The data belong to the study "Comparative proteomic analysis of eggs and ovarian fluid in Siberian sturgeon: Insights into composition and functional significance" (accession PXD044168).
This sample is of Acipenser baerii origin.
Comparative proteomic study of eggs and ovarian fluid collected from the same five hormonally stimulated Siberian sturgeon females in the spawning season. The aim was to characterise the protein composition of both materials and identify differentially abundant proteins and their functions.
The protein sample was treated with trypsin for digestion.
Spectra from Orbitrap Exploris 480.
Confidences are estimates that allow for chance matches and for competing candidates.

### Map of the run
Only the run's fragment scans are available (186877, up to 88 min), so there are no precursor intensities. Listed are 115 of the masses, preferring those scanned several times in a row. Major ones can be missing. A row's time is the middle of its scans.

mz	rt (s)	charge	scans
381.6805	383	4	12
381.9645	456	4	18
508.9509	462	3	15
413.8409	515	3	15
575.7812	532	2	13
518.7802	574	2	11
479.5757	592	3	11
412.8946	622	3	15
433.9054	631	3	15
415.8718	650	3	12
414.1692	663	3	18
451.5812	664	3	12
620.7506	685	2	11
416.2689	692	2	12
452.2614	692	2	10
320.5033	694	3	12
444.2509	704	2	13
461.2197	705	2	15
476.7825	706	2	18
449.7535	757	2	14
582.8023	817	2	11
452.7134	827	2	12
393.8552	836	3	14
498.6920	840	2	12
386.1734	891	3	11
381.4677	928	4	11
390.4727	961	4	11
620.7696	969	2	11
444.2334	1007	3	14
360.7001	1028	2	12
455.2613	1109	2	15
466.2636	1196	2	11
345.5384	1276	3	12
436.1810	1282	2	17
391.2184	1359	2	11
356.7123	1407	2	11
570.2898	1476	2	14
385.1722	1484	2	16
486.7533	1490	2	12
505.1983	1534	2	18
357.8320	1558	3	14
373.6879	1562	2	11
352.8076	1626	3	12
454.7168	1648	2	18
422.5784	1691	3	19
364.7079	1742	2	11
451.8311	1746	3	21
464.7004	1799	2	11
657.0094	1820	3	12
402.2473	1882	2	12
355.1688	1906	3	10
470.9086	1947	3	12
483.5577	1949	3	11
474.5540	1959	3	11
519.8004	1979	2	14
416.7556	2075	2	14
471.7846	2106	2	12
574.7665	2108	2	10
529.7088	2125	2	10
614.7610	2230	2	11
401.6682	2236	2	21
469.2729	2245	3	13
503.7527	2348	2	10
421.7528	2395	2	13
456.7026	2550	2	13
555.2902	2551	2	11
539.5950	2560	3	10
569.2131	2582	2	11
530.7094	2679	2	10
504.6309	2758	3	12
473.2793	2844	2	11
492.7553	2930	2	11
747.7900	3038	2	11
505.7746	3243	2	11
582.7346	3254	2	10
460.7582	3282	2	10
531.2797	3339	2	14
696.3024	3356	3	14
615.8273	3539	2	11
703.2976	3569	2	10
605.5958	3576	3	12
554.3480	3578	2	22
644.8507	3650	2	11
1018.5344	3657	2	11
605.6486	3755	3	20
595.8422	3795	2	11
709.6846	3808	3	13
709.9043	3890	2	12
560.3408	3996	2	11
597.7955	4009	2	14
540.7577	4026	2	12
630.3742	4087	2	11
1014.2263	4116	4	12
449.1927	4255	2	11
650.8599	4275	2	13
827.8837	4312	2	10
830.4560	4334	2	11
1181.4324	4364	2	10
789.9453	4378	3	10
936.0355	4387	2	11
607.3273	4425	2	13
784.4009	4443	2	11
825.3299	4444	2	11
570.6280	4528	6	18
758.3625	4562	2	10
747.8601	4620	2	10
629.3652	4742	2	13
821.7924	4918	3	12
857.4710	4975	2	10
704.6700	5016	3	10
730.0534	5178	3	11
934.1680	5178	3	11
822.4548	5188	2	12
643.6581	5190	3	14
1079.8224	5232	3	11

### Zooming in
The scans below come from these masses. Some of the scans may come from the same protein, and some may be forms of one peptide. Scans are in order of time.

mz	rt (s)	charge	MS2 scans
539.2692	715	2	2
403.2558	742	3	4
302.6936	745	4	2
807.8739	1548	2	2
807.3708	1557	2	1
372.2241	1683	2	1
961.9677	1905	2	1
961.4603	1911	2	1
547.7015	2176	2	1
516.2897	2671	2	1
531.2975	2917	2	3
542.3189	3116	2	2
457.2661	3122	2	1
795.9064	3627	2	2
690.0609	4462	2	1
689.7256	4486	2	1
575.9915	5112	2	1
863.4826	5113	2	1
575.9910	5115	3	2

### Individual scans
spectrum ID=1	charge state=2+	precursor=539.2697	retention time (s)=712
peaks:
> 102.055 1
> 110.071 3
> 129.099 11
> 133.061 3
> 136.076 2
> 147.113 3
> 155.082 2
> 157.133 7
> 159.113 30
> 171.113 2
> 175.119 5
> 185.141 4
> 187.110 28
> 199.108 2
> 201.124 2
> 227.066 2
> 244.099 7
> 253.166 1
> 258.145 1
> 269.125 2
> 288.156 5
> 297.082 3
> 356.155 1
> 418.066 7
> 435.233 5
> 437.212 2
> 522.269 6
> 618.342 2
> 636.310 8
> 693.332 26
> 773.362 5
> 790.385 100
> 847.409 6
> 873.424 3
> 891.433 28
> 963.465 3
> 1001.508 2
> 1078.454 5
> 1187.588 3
Possible identities:
* SVTPGNSPYR [0.99]
From: Neutral alpha-glucosidase AB (GANAB, A0AAD8CQL2, Acipenser oxyrinchus)
Peak labels:
Y immonium	136.076
int PG	155.082
a2	159.113
int TP-CO	171.113
y1	175.119
b2	187.110
int TP	199.108
int VT	201.124
int PGN	269.125
b3	288.156
int PGNS	356.155
y3	435.233
y8-H2O^2	437.212
y4	522.269
y5	636.310
y6	693.332
y7-NH3	773.362
y7	790.385
y8-H2O	873.424
y8	891.433

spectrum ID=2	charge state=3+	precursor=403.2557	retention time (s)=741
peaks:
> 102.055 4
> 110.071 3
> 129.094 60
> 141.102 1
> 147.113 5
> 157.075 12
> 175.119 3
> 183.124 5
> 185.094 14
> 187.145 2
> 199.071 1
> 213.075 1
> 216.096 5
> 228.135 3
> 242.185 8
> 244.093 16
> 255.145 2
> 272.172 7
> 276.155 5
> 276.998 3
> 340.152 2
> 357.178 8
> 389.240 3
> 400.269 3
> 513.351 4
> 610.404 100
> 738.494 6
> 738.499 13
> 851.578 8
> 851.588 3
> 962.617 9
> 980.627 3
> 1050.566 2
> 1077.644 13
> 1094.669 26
Possible identities:
* INELKPLKPR [0.99]
From: Neutral alpha-glucosidase AB (GANAB, A0AAD8CQL2, Acipenser oxyrinchus)
Peak labels:
E immonium	102.055
y1	175.119
b2	228.135
int LK	242.185
int NE	244.093
y2-NH3	255.145
y2	272.172
b3-NH3	340.152
b3	357.178
y3	400.269
y4	513.351
y5	610.404
y6	738.499
y7	851.578
y8-H2O	962.617
y8	980.627
y9-NH3	1077.644
y9	1094.669

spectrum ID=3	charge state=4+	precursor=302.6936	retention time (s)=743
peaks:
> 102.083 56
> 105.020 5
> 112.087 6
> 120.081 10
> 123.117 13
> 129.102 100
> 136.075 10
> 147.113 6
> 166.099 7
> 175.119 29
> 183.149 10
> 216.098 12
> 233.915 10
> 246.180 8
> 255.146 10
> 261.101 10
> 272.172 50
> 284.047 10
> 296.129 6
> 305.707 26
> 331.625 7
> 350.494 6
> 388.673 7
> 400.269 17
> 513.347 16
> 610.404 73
Same neutral mass as scan 2, in a different charge state and at about the same time. The peaks in common include scan 2's y1, y2, y3, y4 and y5.
Possible identities:
* INELKPLKPR [0.99]
From: Neutral alpha-glucosidase AB (GANAB, A0AAD8CQL2, Acipenser oxyrinchus)
Peak labels:
R-NH3 immonium	112.087
y1	175.119
y2-NH3	255.146
y2	272.172
y5^2	305.707
y3	400.269
y4	513.347
y5	610.404

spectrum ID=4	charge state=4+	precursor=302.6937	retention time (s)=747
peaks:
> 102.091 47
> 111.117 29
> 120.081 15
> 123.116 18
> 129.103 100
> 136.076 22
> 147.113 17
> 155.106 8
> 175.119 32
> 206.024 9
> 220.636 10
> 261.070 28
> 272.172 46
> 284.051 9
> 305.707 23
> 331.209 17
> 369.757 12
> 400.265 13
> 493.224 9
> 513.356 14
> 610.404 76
Same precursor as scan 3 and at about the same time. Shared peaks include that scan's y1, y2, y3, y4, y5 and y5^2.
Possible identities:
* INELKPLKPR [0.99]
From: Neutral alpha-glucosidase AB (GANAB, A0AAD8CQL2, Acipenser oxyrinchus)
Peak labels:
y1	175.119
y2	272.172
y5^2	305.707
y6^2	369.757
y3	400.265
y4	513.356
y5	610.404

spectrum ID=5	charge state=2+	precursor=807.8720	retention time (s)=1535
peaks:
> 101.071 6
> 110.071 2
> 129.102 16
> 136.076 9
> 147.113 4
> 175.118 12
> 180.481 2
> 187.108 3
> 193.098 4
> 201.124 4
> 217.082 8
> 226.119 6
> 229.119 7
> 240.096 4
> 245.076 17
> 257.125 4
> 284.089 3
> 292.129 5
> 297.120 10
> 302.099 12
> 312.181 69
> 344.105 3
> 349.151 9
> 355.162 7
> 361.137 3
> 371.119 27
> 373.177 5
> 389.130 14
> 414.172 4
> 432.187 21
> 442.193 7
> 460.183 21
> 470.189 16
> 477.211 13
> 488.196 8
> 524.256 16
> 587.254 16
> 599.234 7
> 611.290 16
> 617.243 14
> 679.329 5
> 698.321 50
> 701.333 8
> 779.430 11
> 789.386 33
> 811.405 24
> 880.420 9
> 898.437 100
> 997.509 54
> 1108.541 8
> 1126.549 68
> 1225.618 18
Possible identities:
* DEGSVEVSLSSPDHR picked at isotope +1 [0.99]
From: Neutral alpha-glucosidase AB (GANAB, A0AAD8CQL2, Acipenser oxyrinchus)
Peak labels:
H immonium	110.071
y1	175.118
int SV	187.108
int SL	201.124
a2	217.082
int VE	229.119
b2	245.076
b3-H2O	284.089
b3	302.099
y2	312.181
a4	361.137
b4-H2O	371.119
b4	389.130
b5-H2O	470.189
b5	488.196
y4	524.256
b6-H2O	599.234
y5	611.290
b6	617.243
y6	698.321
y7	811.405
y8-H2O	880.420
y8	898.437
y9	997.509
y10-H2O	1108.541
y10	1126.549
y11	1225.618

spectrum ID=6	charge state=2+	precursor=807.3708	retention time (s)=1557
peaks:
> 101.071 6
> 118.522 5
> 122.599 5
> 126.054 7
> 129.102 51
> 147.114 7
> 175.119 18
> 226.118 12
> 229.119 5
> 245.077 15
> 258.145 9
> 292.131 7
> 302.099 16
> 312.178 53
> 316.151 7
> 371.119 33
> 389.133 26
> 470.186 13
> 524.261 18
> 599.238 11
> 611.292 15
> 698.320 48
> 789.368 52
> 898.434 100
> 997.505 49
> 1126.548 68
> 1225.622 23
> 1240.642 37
Possible identities:
* DEGSVEVSLSSPDHR [0.99]
From: Neutral alpha-glucosidase AB (GANAB, A0AAD8CQL2, Acipenser oxyrinchus)
Peak labels:
y1	175.119
int VE	229.119
b2	245.077
b3	302.099
y2	312.178
int SVE	316.151
b4-H2O	371.119
b4	389.133
b5-H2O	470.186
y4	524.261
b6-H2O	599.238
y5	611.292
y6	698.320
y8	898.434
y9	997.505
y10	1126.548
y11	1225.622

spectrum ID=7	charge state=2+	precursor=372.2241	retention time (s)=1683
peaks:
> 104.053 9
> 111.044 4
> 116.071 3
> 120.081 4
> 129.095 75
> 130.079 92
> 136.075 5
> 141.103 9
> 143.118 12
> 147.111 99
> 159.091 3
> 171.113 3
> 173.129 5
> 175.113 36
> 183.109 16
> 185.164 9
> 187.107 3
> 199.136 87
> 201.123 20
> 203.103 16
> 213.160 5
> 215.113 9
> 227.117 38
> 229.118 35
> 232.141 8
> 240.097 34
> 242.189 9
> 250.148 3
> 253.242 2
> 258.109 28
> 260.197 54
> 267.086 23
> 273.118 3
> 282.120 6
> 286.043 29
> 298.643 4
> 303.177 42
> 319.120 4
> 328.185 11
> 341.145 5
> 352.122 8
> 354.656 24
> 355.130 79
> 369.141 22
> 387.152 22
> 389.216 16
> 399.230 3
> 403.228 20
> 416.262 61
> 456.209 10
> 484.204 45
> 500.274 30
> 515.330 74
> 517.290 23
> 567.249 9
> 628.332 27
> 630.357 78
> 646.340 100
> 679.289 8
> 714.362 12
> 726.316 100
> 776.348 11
Possible identities:
* LDVLAGR [0.98]
From: Neutral alpha-glucosidase AB (GANAB, A0AAD8CQL2, Acipenser oxyrinchus)
Peak labels:
a2	201.123
y2-NH3	215.113
b2	229.118
y2	232.141
y3	303.177
b3	328.185
y4-NH3	399.230
y4	416.262
y5	515.330
y6	630.357

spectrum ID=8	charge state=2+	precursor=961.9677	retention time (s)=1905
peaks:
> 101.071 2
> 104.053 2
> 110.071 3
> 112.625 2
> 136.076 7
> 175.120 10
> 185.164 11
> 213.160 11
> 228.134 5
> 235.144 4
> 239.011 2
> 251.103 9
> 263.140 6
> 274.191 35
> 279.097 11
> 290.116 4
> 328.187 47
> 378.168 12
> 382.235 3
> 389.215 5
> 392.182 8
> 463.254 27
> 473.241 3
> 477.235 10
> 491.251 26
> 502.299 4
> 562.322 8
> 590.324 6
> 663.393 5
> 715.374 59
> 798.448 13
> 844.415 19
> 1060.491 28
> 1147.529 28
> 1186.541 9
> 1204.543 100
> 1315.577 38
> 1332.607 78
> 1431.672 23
Possible identities:
* VLDYVQGSSEEPQTDVR picked at isotope +1 [0.90]
From: a variant or close relative of Neutral alpha-glucosidase AB (GANAB, A0AAD8CQL2, Acipenser oxyrinchus)
Peak labels:
Q immonium	101.071
Y immonium	136.076
y1	175.120
a2	185.164
b2	213.160
int VQ	228.134
int YV-CO	235.144
int DY-CO	251.103
int YV	263.140
y2	274.191
int DY	279.097
b3	328.187
int DYV	378.168
y3	389.215
int LDY	392.182
a4	463.254
b4-H2O	473.241
b4	491.251
a5	562.322
b5	590.324
y6	715.374
y7	844.415
y9	1060.491
y10	1147.529
y11-H2O	1186.541
y11	1204.543
y12-NH3	1315.577
y12	1332.607
y13	1431.672

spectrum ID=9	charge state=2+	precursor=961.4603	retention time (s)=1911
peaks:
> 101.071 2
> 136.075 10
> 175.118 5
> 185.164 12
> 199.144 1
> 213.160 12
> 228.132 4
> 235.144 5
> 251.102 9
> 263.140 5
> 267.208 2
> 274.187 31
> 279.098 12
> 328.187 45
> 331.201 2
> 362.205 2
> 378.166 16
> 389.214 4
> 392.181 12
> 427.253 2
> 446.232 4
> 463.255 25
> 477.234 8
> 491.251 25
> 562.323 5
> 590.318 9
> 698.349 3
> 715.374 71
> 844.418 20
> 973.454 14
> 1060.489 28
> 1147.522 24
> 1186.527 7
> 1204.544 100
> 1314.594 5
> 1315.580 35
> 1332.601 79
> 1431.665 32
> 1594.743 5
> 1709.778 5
Possible identities:
* VLDYVQGSSEEPQTDVR [0.99]
From: a variant or close relative of Neutral alpha-glucosidase AB (GANAB, A0AAD8CQL2, Acipenser oxyrinchus)
Peak labels:
Q immonium	101.071
Y immonium	136.075
y1	175.118
a2	185.164
b2	213.160
int VQ	228.132
int YV-CO	235.144
int DY-CO	251.102
int YV	263.140
y2	274.187
int DY	279.098
b3	328.187
int DYV	378.166
y3	389.214
int LDY	392.181
a4	463.255
b4	491.251
a5	562.323
b5	590.318
y6-NH3	698.349
y6	715.374
y7	844.418
y8	973.454
y9	1060.489
y10	1147.522
y11-H2O	1186.527
y11	1204.544
y12-H2O	1314.594
y12-NH3	1315.580
y12	1332.601
y13	1431.665
y14	1594.743

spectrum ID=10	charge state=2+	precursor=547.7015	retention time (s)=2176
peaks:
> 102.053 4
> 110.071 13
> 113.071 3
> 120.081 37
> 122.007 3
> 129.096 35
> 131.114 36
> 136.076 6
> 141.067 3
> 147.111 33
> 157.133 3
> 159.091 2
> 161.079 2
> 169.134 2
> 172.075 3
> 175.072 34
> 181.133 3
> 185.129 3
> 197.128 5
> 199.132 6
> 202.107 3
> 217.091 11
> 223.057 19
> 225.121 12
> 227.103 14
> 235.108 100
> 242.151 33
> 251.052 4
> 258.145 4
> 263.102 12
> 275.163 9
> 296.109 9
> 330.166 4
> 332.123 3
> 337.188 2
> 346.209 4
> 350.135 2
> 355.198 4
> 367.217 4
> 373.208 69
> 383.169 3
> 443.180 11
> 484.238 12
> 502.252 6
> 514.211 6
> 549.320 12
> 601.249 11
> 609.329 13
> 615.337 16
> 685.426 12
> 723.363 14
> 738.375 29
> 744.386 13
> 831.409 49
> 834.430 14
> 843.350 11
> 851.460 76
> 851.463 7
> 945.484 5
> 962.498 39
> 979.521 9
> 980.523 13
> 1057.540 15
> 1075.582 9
Possible identities:
* TC[Methylthio]NQSAFC[Methylthio]K picked at isotope +1 [0.80]
From: Neutral alpha-glucosidase AB (GANAB, A0AAD8CQL2, Acipenser oxyrinchus), if the peptide is right
Peak labels:
F immonium	120.081
y1	147.111
a2	223.057
b2	251.052
y2	296.109
y3	443.180
y4	514.211
y5	601.249
y7	843.350

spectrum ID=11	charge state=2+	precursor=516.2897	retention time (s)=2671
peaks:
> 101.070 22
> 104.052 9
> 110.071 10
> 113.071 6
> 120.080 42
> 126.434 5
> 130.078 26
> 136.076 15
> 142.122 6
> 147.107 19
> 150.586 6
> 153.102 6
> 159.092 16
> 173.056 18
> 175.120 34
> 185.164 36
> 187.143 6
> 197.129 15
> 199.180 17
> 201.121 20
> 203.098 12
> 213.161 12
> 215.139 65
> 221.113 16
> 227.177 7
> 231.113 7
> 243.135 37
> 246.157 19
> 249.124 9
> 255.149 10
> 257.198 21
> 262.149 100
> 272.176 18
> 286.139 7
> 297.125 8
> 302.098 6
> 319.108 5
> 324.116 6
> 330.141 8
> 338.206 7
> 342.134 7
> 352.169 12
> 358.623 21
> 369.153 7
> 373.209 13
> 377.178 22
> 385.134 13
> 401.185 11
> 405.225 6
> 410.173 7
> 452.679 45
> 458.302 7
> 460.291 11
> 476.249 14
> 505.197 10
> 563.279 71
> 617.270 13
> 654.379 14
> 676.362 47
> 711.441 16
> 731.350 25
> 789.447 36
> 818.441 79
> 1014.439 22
Possible identities:
* ELLLSVN[Deamidated]SR [0.99]
From: Neutral alpha-glucosidase AB (GANAB, A0AAD8CQL2, Acipenser oxyrinchus)
Peak labels:
y1	175.120
a2	215.139
b2	243.135
y2	262.149
b3-H2O	338.206
y3	377.178
y4	476.249
y5	563.279
y6	676.362
y7	789.447

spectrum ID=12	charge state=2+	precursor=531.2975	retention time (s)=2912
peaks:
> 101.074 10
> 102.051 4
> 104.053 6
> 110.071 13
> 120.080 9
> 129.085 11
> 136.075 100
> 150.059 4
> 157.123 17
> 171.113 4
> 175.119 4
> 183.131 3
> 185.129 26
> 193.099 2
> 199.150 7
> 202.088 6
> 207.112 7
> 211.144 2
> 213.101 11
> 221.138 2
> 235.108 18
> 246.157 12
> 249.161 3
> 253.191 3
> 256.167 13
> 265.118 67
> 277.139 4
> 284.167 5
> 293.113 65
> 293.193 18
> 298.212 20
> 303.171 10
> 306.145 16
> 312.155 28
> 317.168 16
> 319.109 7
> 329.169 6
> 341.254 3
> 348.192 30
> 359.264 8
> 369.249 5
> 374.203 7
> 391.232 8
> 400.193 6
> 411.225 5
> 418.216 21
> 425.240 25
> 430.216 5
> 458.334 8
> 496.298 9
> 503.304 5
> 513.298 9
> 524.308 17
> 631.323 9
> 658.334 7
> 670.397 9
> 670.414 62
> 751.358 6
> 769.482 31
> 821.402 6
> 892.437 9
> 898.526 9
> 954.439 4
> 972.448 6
Possible identities:
* YEVPDVLVK [0.98]
From: Neutral alpha-glucosidase AB (GANAB, A0AAD8CQL2, Acipenser oxyrinchus)
Peak labels:
Y immonium	136.075
a2	265.118
b2	293.113
int VPD	312.155
y3-H2O	341.254
y3	359.264
int VPDV	411.225
int PDVL	425.240
y4	458.334
int PDVLV	524.308
y6	670.414
y7	769.482
y8	898.526

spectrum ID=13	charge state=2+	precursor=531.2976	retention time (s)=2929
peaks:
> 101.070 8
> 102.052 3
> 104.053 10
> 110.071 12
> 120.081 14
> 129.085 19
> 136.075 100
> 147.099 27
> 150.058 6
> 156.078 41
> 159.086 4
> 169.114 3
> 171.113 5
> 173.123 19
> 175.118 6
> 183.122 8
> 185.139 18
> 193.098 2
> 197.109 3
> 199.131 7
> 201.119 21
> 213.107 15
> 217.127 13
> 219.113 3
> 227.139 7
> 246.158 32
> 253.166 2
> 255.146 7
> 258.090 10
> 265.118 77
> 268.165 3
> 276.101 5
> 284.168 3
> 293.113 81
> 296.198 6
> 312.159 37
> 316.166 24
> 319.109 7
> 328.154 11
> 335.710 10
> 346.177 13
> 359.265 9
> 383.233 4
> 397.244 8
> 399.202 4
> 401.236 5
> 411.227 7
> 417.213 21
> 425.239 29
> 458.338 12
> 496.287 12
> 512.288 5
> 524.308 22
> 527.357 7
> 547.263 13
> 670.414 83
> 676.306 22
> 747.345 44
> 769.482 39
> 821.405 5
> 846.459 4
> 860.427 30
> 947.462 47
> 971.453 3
The same precursor as scan 12 and at about the same time. The peaks in common include that scan's b2, y3, y4, y6 and y7.
Possible identities:
* YEVPDVLVK [0.85]
From: Neutral alpha-glucosidase AB (GANAB, A0AAD8CQL2, Acipenser oxyrinchus)
Peak labels:
Y immonium	136.075
a2	265.118
b2	293.113
y6^2	335.710
y3	359.265
int PDVL	425.239
y4	458.338
int PDVLV	524.308
y6	670.414
y7	769.482

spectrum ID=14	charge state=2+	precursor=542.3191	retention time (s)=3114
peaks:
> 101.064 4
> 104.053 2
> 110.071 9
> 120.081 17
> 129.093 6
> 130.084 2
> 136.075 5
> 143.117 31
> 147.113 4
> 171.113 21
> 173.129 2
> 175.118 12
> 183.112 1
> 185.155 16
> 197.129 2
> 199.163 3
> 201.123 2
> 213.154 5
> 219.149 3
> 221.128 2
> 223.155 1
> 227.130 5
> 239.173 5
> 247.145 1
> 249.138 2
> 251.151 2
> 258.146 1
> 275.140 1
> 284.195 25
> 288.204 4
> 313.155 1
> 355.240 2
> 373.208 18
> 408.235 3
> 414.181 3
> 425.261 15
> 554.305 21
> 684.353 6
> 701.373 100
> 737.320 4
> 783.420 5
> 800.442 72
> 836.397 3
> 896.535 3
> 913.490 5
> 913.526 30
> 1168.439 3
Possible identities:
* GLLVFEHLR [0.99]
From: Neutral alpha-glucosidase AB (GANAB, A0AAD8CQL2, Acipenser oxyrinchus)
Peak labels:
H immonium	110.071
F immonium	120.081
a2	143.117
b2	171.113
y1	175.118
int VF-CO	219.149
int HL-CO	223.155
int VF	247.145
int HL	251.151
b3	284.195
y2	288.204
y3-NH3	408.235
y3	425.261
y4	554.305
y5-NH3	684.353
y5	701.373
y6-NH3	783.420
y6	800.442
y7	913.526

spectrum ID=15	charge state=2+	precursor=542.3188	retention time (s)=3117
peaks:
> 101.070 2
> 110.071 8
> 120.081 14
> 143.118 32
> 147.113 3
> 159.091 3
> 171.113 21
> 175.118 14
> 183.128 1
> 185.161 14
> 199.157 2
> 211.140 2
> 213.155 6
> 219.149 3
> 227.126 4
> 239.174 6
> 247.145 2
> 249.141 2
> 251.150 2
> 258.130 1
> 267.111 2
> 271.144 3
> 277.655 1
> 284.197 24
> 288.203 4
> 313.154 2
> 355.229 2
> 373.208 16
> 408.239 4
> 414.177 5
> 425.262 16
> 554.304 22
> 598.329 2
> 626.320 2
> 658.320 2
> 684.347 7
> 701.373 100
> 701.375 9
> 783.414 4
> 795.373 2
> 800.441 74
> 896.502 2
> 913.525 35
The same precursor as scan 14 and at about the same time. Recurring here: scan 14's b3, y1, y2, y3, y4, y5, y6 and y7.
Possible identities:
* GLLVFEHLR [0.99]
From: Neutral alpha-glucosidase AB (GANAB, A0AAD8CQL2, Acipenser oxyrinchus)
Peak labels:
H immonium	110.071
F immonium	120.081
a2	143.118
b2	171.113
y1	175.118
int VF-CO	219.149
int VF	247.145
int HL	251.150
int EH	267.111
y4^2	277.655
b3	284.197
y2	288.203
y3-NH3	408.239
int FEH	414.177
y3	425.262
y4	554.304
y5-NH3	684.347
y5	701.373
y6-NH3	783.414
y6	800.441
y7-NH3	896.502
y7	913.525

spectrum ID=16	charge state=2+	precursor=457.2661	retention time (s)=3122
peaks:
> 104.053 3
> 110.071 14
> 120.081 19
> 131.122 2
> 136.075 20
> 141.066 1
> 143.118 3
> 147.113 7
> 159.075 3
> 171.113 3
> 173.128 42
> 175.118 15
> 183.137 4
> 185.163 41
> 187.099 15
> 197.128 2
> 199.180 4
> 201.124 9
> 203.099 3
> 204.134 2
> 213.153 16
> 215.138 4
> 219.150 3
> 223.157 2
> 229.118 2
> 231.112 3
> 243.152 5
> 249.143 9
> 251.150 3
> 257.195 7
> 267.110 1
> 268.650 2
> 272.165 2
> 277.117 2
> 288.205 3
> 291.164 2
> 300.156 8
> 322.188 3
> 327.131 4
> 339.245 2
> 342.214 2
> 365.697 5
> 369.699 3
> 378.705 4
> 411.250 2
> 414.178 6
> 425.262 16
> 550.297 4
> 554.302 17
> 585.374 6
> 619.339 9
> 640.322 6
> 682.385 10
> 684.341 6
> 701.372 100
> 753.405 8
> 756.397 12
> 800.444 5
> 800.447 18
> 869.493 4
Relative to scan 15, this peptide measures about 170.11 Da lighter. Recurring here: that scan's y1, y2, y3, y4, y5 and y6.
Possible identities:
* LVFEHLR [0.99]
From: Neutral alpha-glucosidase AB (GANAB, A0AAD8CQL2, Acipenser oxyrinchus)
Peak labels:
H immonium	110.071
F immonium	120.081
y1	175.118
a2	185.163
int HL-CO	223.157
int HL	251.150
int EH	267.110
y4-H2O^2	268.650
int FE	277.117
y2	288.205
b3-H2O	342.214
int FEH	414.178
y3	425.262
y4	554.302
y5-NH3	684.341
y5	701.372
y6	800.444

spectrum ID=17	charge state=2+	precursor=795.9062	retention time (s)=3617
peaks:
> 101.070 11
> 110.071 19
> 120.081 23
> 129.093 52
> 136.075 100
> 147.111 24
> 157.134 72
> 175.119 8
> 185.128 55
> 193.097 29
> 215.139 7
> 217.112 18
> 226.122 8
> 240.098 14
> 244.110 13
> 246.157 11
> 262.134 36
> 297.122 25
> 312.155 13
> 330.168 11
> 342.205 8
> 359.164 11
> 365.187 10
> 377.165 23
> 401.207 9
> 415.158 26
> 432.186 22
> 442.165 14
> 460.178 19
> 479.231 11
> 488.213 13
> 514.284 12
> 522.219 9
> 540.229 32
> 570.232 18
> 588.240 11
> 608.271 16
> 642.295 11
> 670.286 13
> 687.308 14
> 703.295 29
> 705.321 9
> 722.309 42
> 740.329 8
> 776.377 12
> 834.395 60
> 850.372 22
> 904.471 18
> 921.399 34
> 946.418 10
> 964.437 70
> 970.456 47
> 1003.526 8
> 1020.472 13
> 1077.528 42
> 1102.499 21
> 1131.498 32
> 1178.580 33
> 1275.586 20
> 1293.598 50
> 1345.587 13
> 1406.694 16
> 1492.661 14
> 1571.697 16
Possible identities:
* ALLDTLELNENSMK [0.99]
From: Neutral alpha-glucosidase AB (GANAB, A0AAD8CQL2, Acipenser oxyrinchus)
Peak labels:
y1	147.111
a2	157.134
b2	185.128
int LDT-H2O	312.155
int LDT	330.168
int LLD	342.205
y3	365.187
y4	479.231
b5	514.284
y5	608.271
y6	722.309
y8-H2O	946.418
y8	964.437
y9	1077.528
y10	1178.580
y11-H2O	1275.586
y11	1293.598
y12	1406.694

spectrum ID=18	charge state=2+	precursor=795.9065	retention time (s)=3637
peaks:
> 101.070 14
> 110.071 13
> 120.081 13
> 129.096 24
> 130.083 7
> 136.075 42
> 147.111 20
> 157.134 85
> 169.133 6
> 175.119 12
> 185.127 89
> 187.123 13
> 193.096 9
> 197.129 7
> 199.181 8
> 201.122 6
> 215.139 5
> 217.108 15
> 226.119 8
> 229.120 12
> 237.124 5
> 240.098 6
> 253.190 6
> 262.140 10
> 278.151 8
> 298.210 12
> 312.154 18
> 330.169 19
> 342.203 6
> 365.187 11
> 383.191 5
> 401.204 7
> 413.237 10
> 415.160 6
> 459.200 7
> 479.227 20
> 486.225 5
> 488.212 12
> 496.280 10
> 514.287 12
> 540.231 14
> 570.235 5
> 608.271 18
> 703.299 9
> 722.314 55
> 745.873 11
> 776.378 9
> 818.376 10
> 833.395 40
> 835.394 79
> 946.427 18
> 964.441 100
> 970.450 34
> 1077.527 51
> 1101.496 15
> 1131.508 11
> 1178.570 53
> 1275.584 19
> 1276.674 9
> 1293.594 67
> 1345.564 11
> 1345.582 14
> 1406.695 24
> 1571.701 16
Same precursor as scan 17 and at about the same time. The peaks in common include scan 17's y4, y5, y6, y8, y9, y10, y11 and y12.
Possible identities:
* ALLDTLELNENSMK [0.99]
From: Neutral alpha-glucosidase AB (GANAB, A0AAD8CQL2, Acipenser oxyrinchus)
Peak labels:
y1	147.111
a2	157.134
b2	185.127
int TL-H2O	197.129
int LD-CO	201.122
int TL	215.139
int LD	229.120
y2	278.151
b3	298.210
int LLD	342.203
y3	365.187
b4	413.237
y4	479.227
b5-H2O	496.280
b5	514.287
y5	608.271
y6	722.314
y7-NH3	818.376
y7	835.394
y8-H2O	946.427
y8	964.441
y9	1077.527
y10	1178.570
y11-H2O	1275.584
y11	1293.594
y12	1406.695

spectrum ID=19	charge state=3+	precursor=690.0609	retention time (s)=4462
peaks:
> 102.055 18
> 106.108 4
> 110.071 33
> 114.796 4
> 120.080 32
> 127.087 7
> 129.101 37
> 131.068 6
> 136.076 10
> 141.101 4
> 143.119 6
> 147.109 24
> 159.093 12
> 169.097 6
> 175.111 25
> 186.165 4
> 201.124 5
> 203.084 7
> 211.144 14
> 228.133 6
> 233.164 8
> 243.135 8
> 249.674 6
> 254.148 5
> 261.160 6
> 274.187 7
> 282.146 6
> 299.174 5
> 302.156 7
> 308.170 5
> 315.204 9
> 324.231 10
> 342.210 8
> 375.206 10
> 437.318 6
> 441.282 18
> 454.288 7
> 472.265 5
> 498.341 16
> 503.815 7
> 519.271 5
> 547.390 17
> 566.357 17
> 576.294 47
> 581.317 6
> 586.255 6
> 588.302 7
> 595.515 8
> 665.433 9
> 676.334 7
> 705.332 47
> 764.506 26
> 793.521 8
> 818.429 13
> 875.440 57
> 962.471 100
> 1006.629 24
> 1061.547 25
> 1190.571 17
Possible identities:
* VNKVPLLLEVSGLEGNMVR picked at isotope +1 [0.99]
From: Neutral alpha-glucosidase AB (GANAB, A0AAD8CQL2, Acipenser oxyrinchus)
Peak labels:
E immonium	102.055
int PL	211.144
int LE	243.135
b5-NH3^2	261.160
y2	274.187
int PLL	324.231
b3	342.210
b4	441.282
b9^2	503.815
y4	519.271
int PLLLE	566.357
y5	576.294
y6	705.332
b7	764.506
y7	818.429
y8	875.440
y9	962.471
b9	1006.629
y10	1061.547
y11	1190.571

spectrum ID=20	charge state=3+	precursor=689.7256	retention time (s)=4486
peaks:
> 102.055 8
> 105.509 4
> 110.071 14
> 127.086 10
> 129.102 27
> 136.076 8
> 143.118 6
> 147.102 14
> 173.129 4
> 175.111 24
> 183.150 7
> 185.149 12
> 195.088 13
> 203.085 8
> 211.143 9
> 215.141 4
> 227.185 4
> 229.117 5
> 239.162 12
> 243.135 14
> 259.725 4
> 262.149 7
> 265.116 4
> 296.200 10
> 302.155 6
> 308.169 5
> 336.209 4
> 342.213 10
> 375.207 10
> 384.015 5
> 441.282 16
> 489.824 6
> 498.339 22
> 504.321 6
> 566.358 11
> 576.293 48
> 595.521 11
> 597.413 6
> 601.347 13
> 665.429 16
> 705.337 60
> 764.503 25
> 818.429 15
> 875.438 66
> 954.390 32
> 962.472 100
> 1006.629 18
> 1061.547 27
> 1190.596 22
Possible identities:
* VNKVPLLLEVSGLEGNMVR [0.99]
From: Neutral alpha-glucosidase AB (GANAB, A0AAD8CQL2, Acipenser oxyrinchus)
Peak labels:
E immonium	102.055
int PL-CO	183.150
int PL	211.143
int LE-CO	215.141
int EV	229.117
int LE	243.135
b3	342.213
b4	441.282
int PLLLE	566.358
y5	576.293
y6	705.337
b7	764.503
y7	818.429
y8	875.438
y9	962.472
b9	1006.629
y10	1061.547
y11	1190.596

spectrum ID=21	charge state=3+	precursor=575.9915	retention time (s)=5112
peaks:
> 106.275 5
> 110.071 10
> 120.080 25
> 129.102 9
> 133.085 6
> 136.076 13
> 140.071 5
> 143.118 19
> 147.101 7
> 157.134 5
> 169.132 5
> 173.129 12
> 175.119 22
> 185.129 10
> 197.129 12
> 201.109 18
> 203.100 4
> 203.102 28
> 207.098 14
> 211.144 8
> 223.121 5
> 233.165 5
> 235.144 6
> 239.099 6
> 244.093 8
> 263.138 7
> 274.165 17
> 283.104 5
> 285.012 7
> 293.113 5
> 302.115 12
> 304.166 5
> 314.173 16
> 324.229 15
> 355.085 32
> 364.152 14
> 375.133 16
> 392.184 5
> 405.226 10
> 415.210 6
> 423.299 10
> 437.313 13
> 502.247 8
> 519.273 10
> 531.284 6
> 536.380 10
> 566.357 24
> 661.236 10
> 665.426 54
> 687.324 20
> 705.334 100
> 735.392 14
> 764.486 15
Relative to scan 20, the neutral mass is about 341.20 Da lighter. Shared peaks include that scan's y6. Moved by the same mass: scan 20's b7 to 423.299 (b4 here), b9 to 665.426 (b6 here).
Possible identities:
* VPLLLEVSGLEGNMVR [0.99]
From: Neutral alpha-glucosidase AB (GANAB, A0AAD8CQL2, Acipenser oxyrinchus)
Peak labels:
a2	169.132
y1	175.119
b2	197.129
int PLL	324.229
y3	405.226
b4	423.299
int PLLL	437.313
y4-NH3	502.247
y4	519.273
y10^2	531.284
b5	536.380
int PLLLE	566.357
b6	665.426
y6-H2O	687.324
y6	705.334
b7	764.486

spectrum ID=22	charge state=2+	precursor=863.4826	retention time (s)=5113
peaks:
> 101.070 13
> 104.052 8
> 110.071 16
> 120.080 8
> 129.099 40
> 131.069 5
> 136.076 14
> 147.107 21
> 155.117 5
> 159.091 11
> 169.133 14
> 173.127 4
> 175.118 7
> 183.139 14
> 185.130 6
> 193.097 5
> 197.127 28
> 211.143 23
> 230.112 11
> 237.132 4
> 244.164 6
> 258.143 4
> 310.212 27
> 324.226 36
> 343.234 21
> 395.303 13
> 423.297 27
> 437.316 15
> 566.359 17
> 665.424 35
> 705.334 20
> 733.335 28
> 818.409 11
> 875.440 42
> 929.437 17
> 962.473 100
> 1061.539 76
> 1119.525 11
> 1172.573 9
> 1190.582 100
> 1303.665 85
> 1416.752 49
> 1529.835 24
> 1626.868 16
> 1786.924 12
The same neutral mass as scan 21, at another charge and at about the same time. The peaks in common include scan 21's b2, b4, b6, y1 and y6.
Possible identities:
* VPLLLEVSGLEGNMVR [0.99]
From: Neutral alpha-glucosidase AB (GANAB, A0AAD8CQL2, Acipenser oxyrinchus)
Peak labels:
M immonium	104.052
a2	169.133
y1	175.118
b2	197.127
int PL	211.143
int SGL	258.143
b3	310.212
int PLL	324.226
a4	395.303
b4	423.297
b6	665.424
y6	705.334
y8	875.440
y9	962.473
y10	1061.539
y11-H2O	1172.573
y11	1190.582
y12	1303.665
y13	1416.752
y14	1529.835

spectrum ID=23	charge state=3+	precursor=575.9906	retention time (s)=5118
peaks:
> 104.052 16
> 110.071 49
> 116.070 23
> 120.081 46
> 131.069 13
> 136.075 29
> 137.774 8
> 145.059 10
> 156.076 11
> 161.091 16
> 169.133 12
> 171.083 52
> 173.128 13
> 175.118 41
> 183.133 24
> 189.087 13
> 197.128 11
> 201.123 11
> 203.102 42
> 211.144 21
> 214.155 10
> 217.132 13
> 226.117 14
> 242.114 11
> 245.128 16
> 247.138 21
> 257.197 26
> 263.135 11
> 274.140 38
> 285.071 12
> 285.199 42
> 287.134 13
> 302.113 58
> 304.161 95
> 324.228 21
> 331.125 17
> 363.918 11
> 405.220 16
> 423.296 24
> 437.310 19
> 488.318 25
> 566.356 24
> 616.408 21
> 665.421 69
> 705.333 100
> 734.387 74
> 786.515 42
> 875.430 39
The same neutral mass as scan 22, at another charge and at about the same time. The peaks in common include that scan's b2, b4, b6, y1, y6 and y8.
Possible identities:
* VPLLLEVSGLEGNMVR [0.90]
From: Neutral alpha-glucosidase AB (GANAB, A0AAD8CQL2, Acipenser oxyrinchus)
Peak labels:
M immonium	104.052
a2	169.133
y1	175.118
b2	197.128
int PLL	324.228
y3	405.220
b4	423.296
int PLLL	437.310
int PLLLE	566.356
b6	665.421
y6	705.333
y8	875.430

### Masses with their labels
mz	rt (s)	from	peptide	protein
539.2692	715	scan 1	SVTPGNSPYR	GANAB
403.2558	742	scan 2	INELKPLKPR	GANAB
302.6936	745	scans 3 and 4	INELKPLKPR	GANAB
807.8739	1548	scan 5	DEGSVEVSLSSPDHR picked at isotope +1	GANAB
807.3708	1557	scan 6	DEGSVEVSLSSPDHR	GANAB
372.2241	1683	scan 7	LDVLAGR	GANAB
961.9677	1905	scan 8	VLDYVQGSSEEPQTDVR picked at isotope +1	a variant or close relative of GANAB
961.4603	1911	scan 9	VLDYVQGSSEEPQTDVR	a variant or close relative of GANAB
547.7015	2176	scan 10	TC[Methylthio]NQSAFC[Methylthio]K picked at isotope +1 (uncertain)	GANAB, if the peptide is right
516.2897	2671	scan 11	ELLLSVN[Deamidated]SR	GANAB
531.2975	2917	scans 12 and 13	YEVPDVLVK	GANAB
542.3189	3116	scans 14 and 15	GLLVFEHLR	GANAB
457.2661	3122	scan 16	LVFEHLR	GANAB
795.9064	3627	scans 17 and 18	ALLDTLELNENSMK	GANAB
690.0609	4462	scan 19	VNKVPLLLEVSGLEGNMVR picked at isotope +1	GANAB
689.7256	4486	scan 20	VNKVPLLLEVSGLEGNMVR	GANAB
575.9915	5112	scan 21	VPLLLEVSGLEGNMVR	GANAB
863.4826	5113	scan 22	VPLLLEVSGLEGNMVR	GANAB
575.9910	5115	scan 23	VPLLLEVSGLEGNMVR	GANAB

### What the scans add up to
- Scans 1, 2, 3, 4, 5, 6, 7, 8, 9, 11, 12, 13, 14, 15, 16, 17, 18, 19, 20, 21, 22 and 23: 12 peptides of Neutral alpha-glucosidase AB (GANAB, A0AAD8CQL2, Acipenser oxyrinchus) or of its close relatives. Scan 10 may belong here too.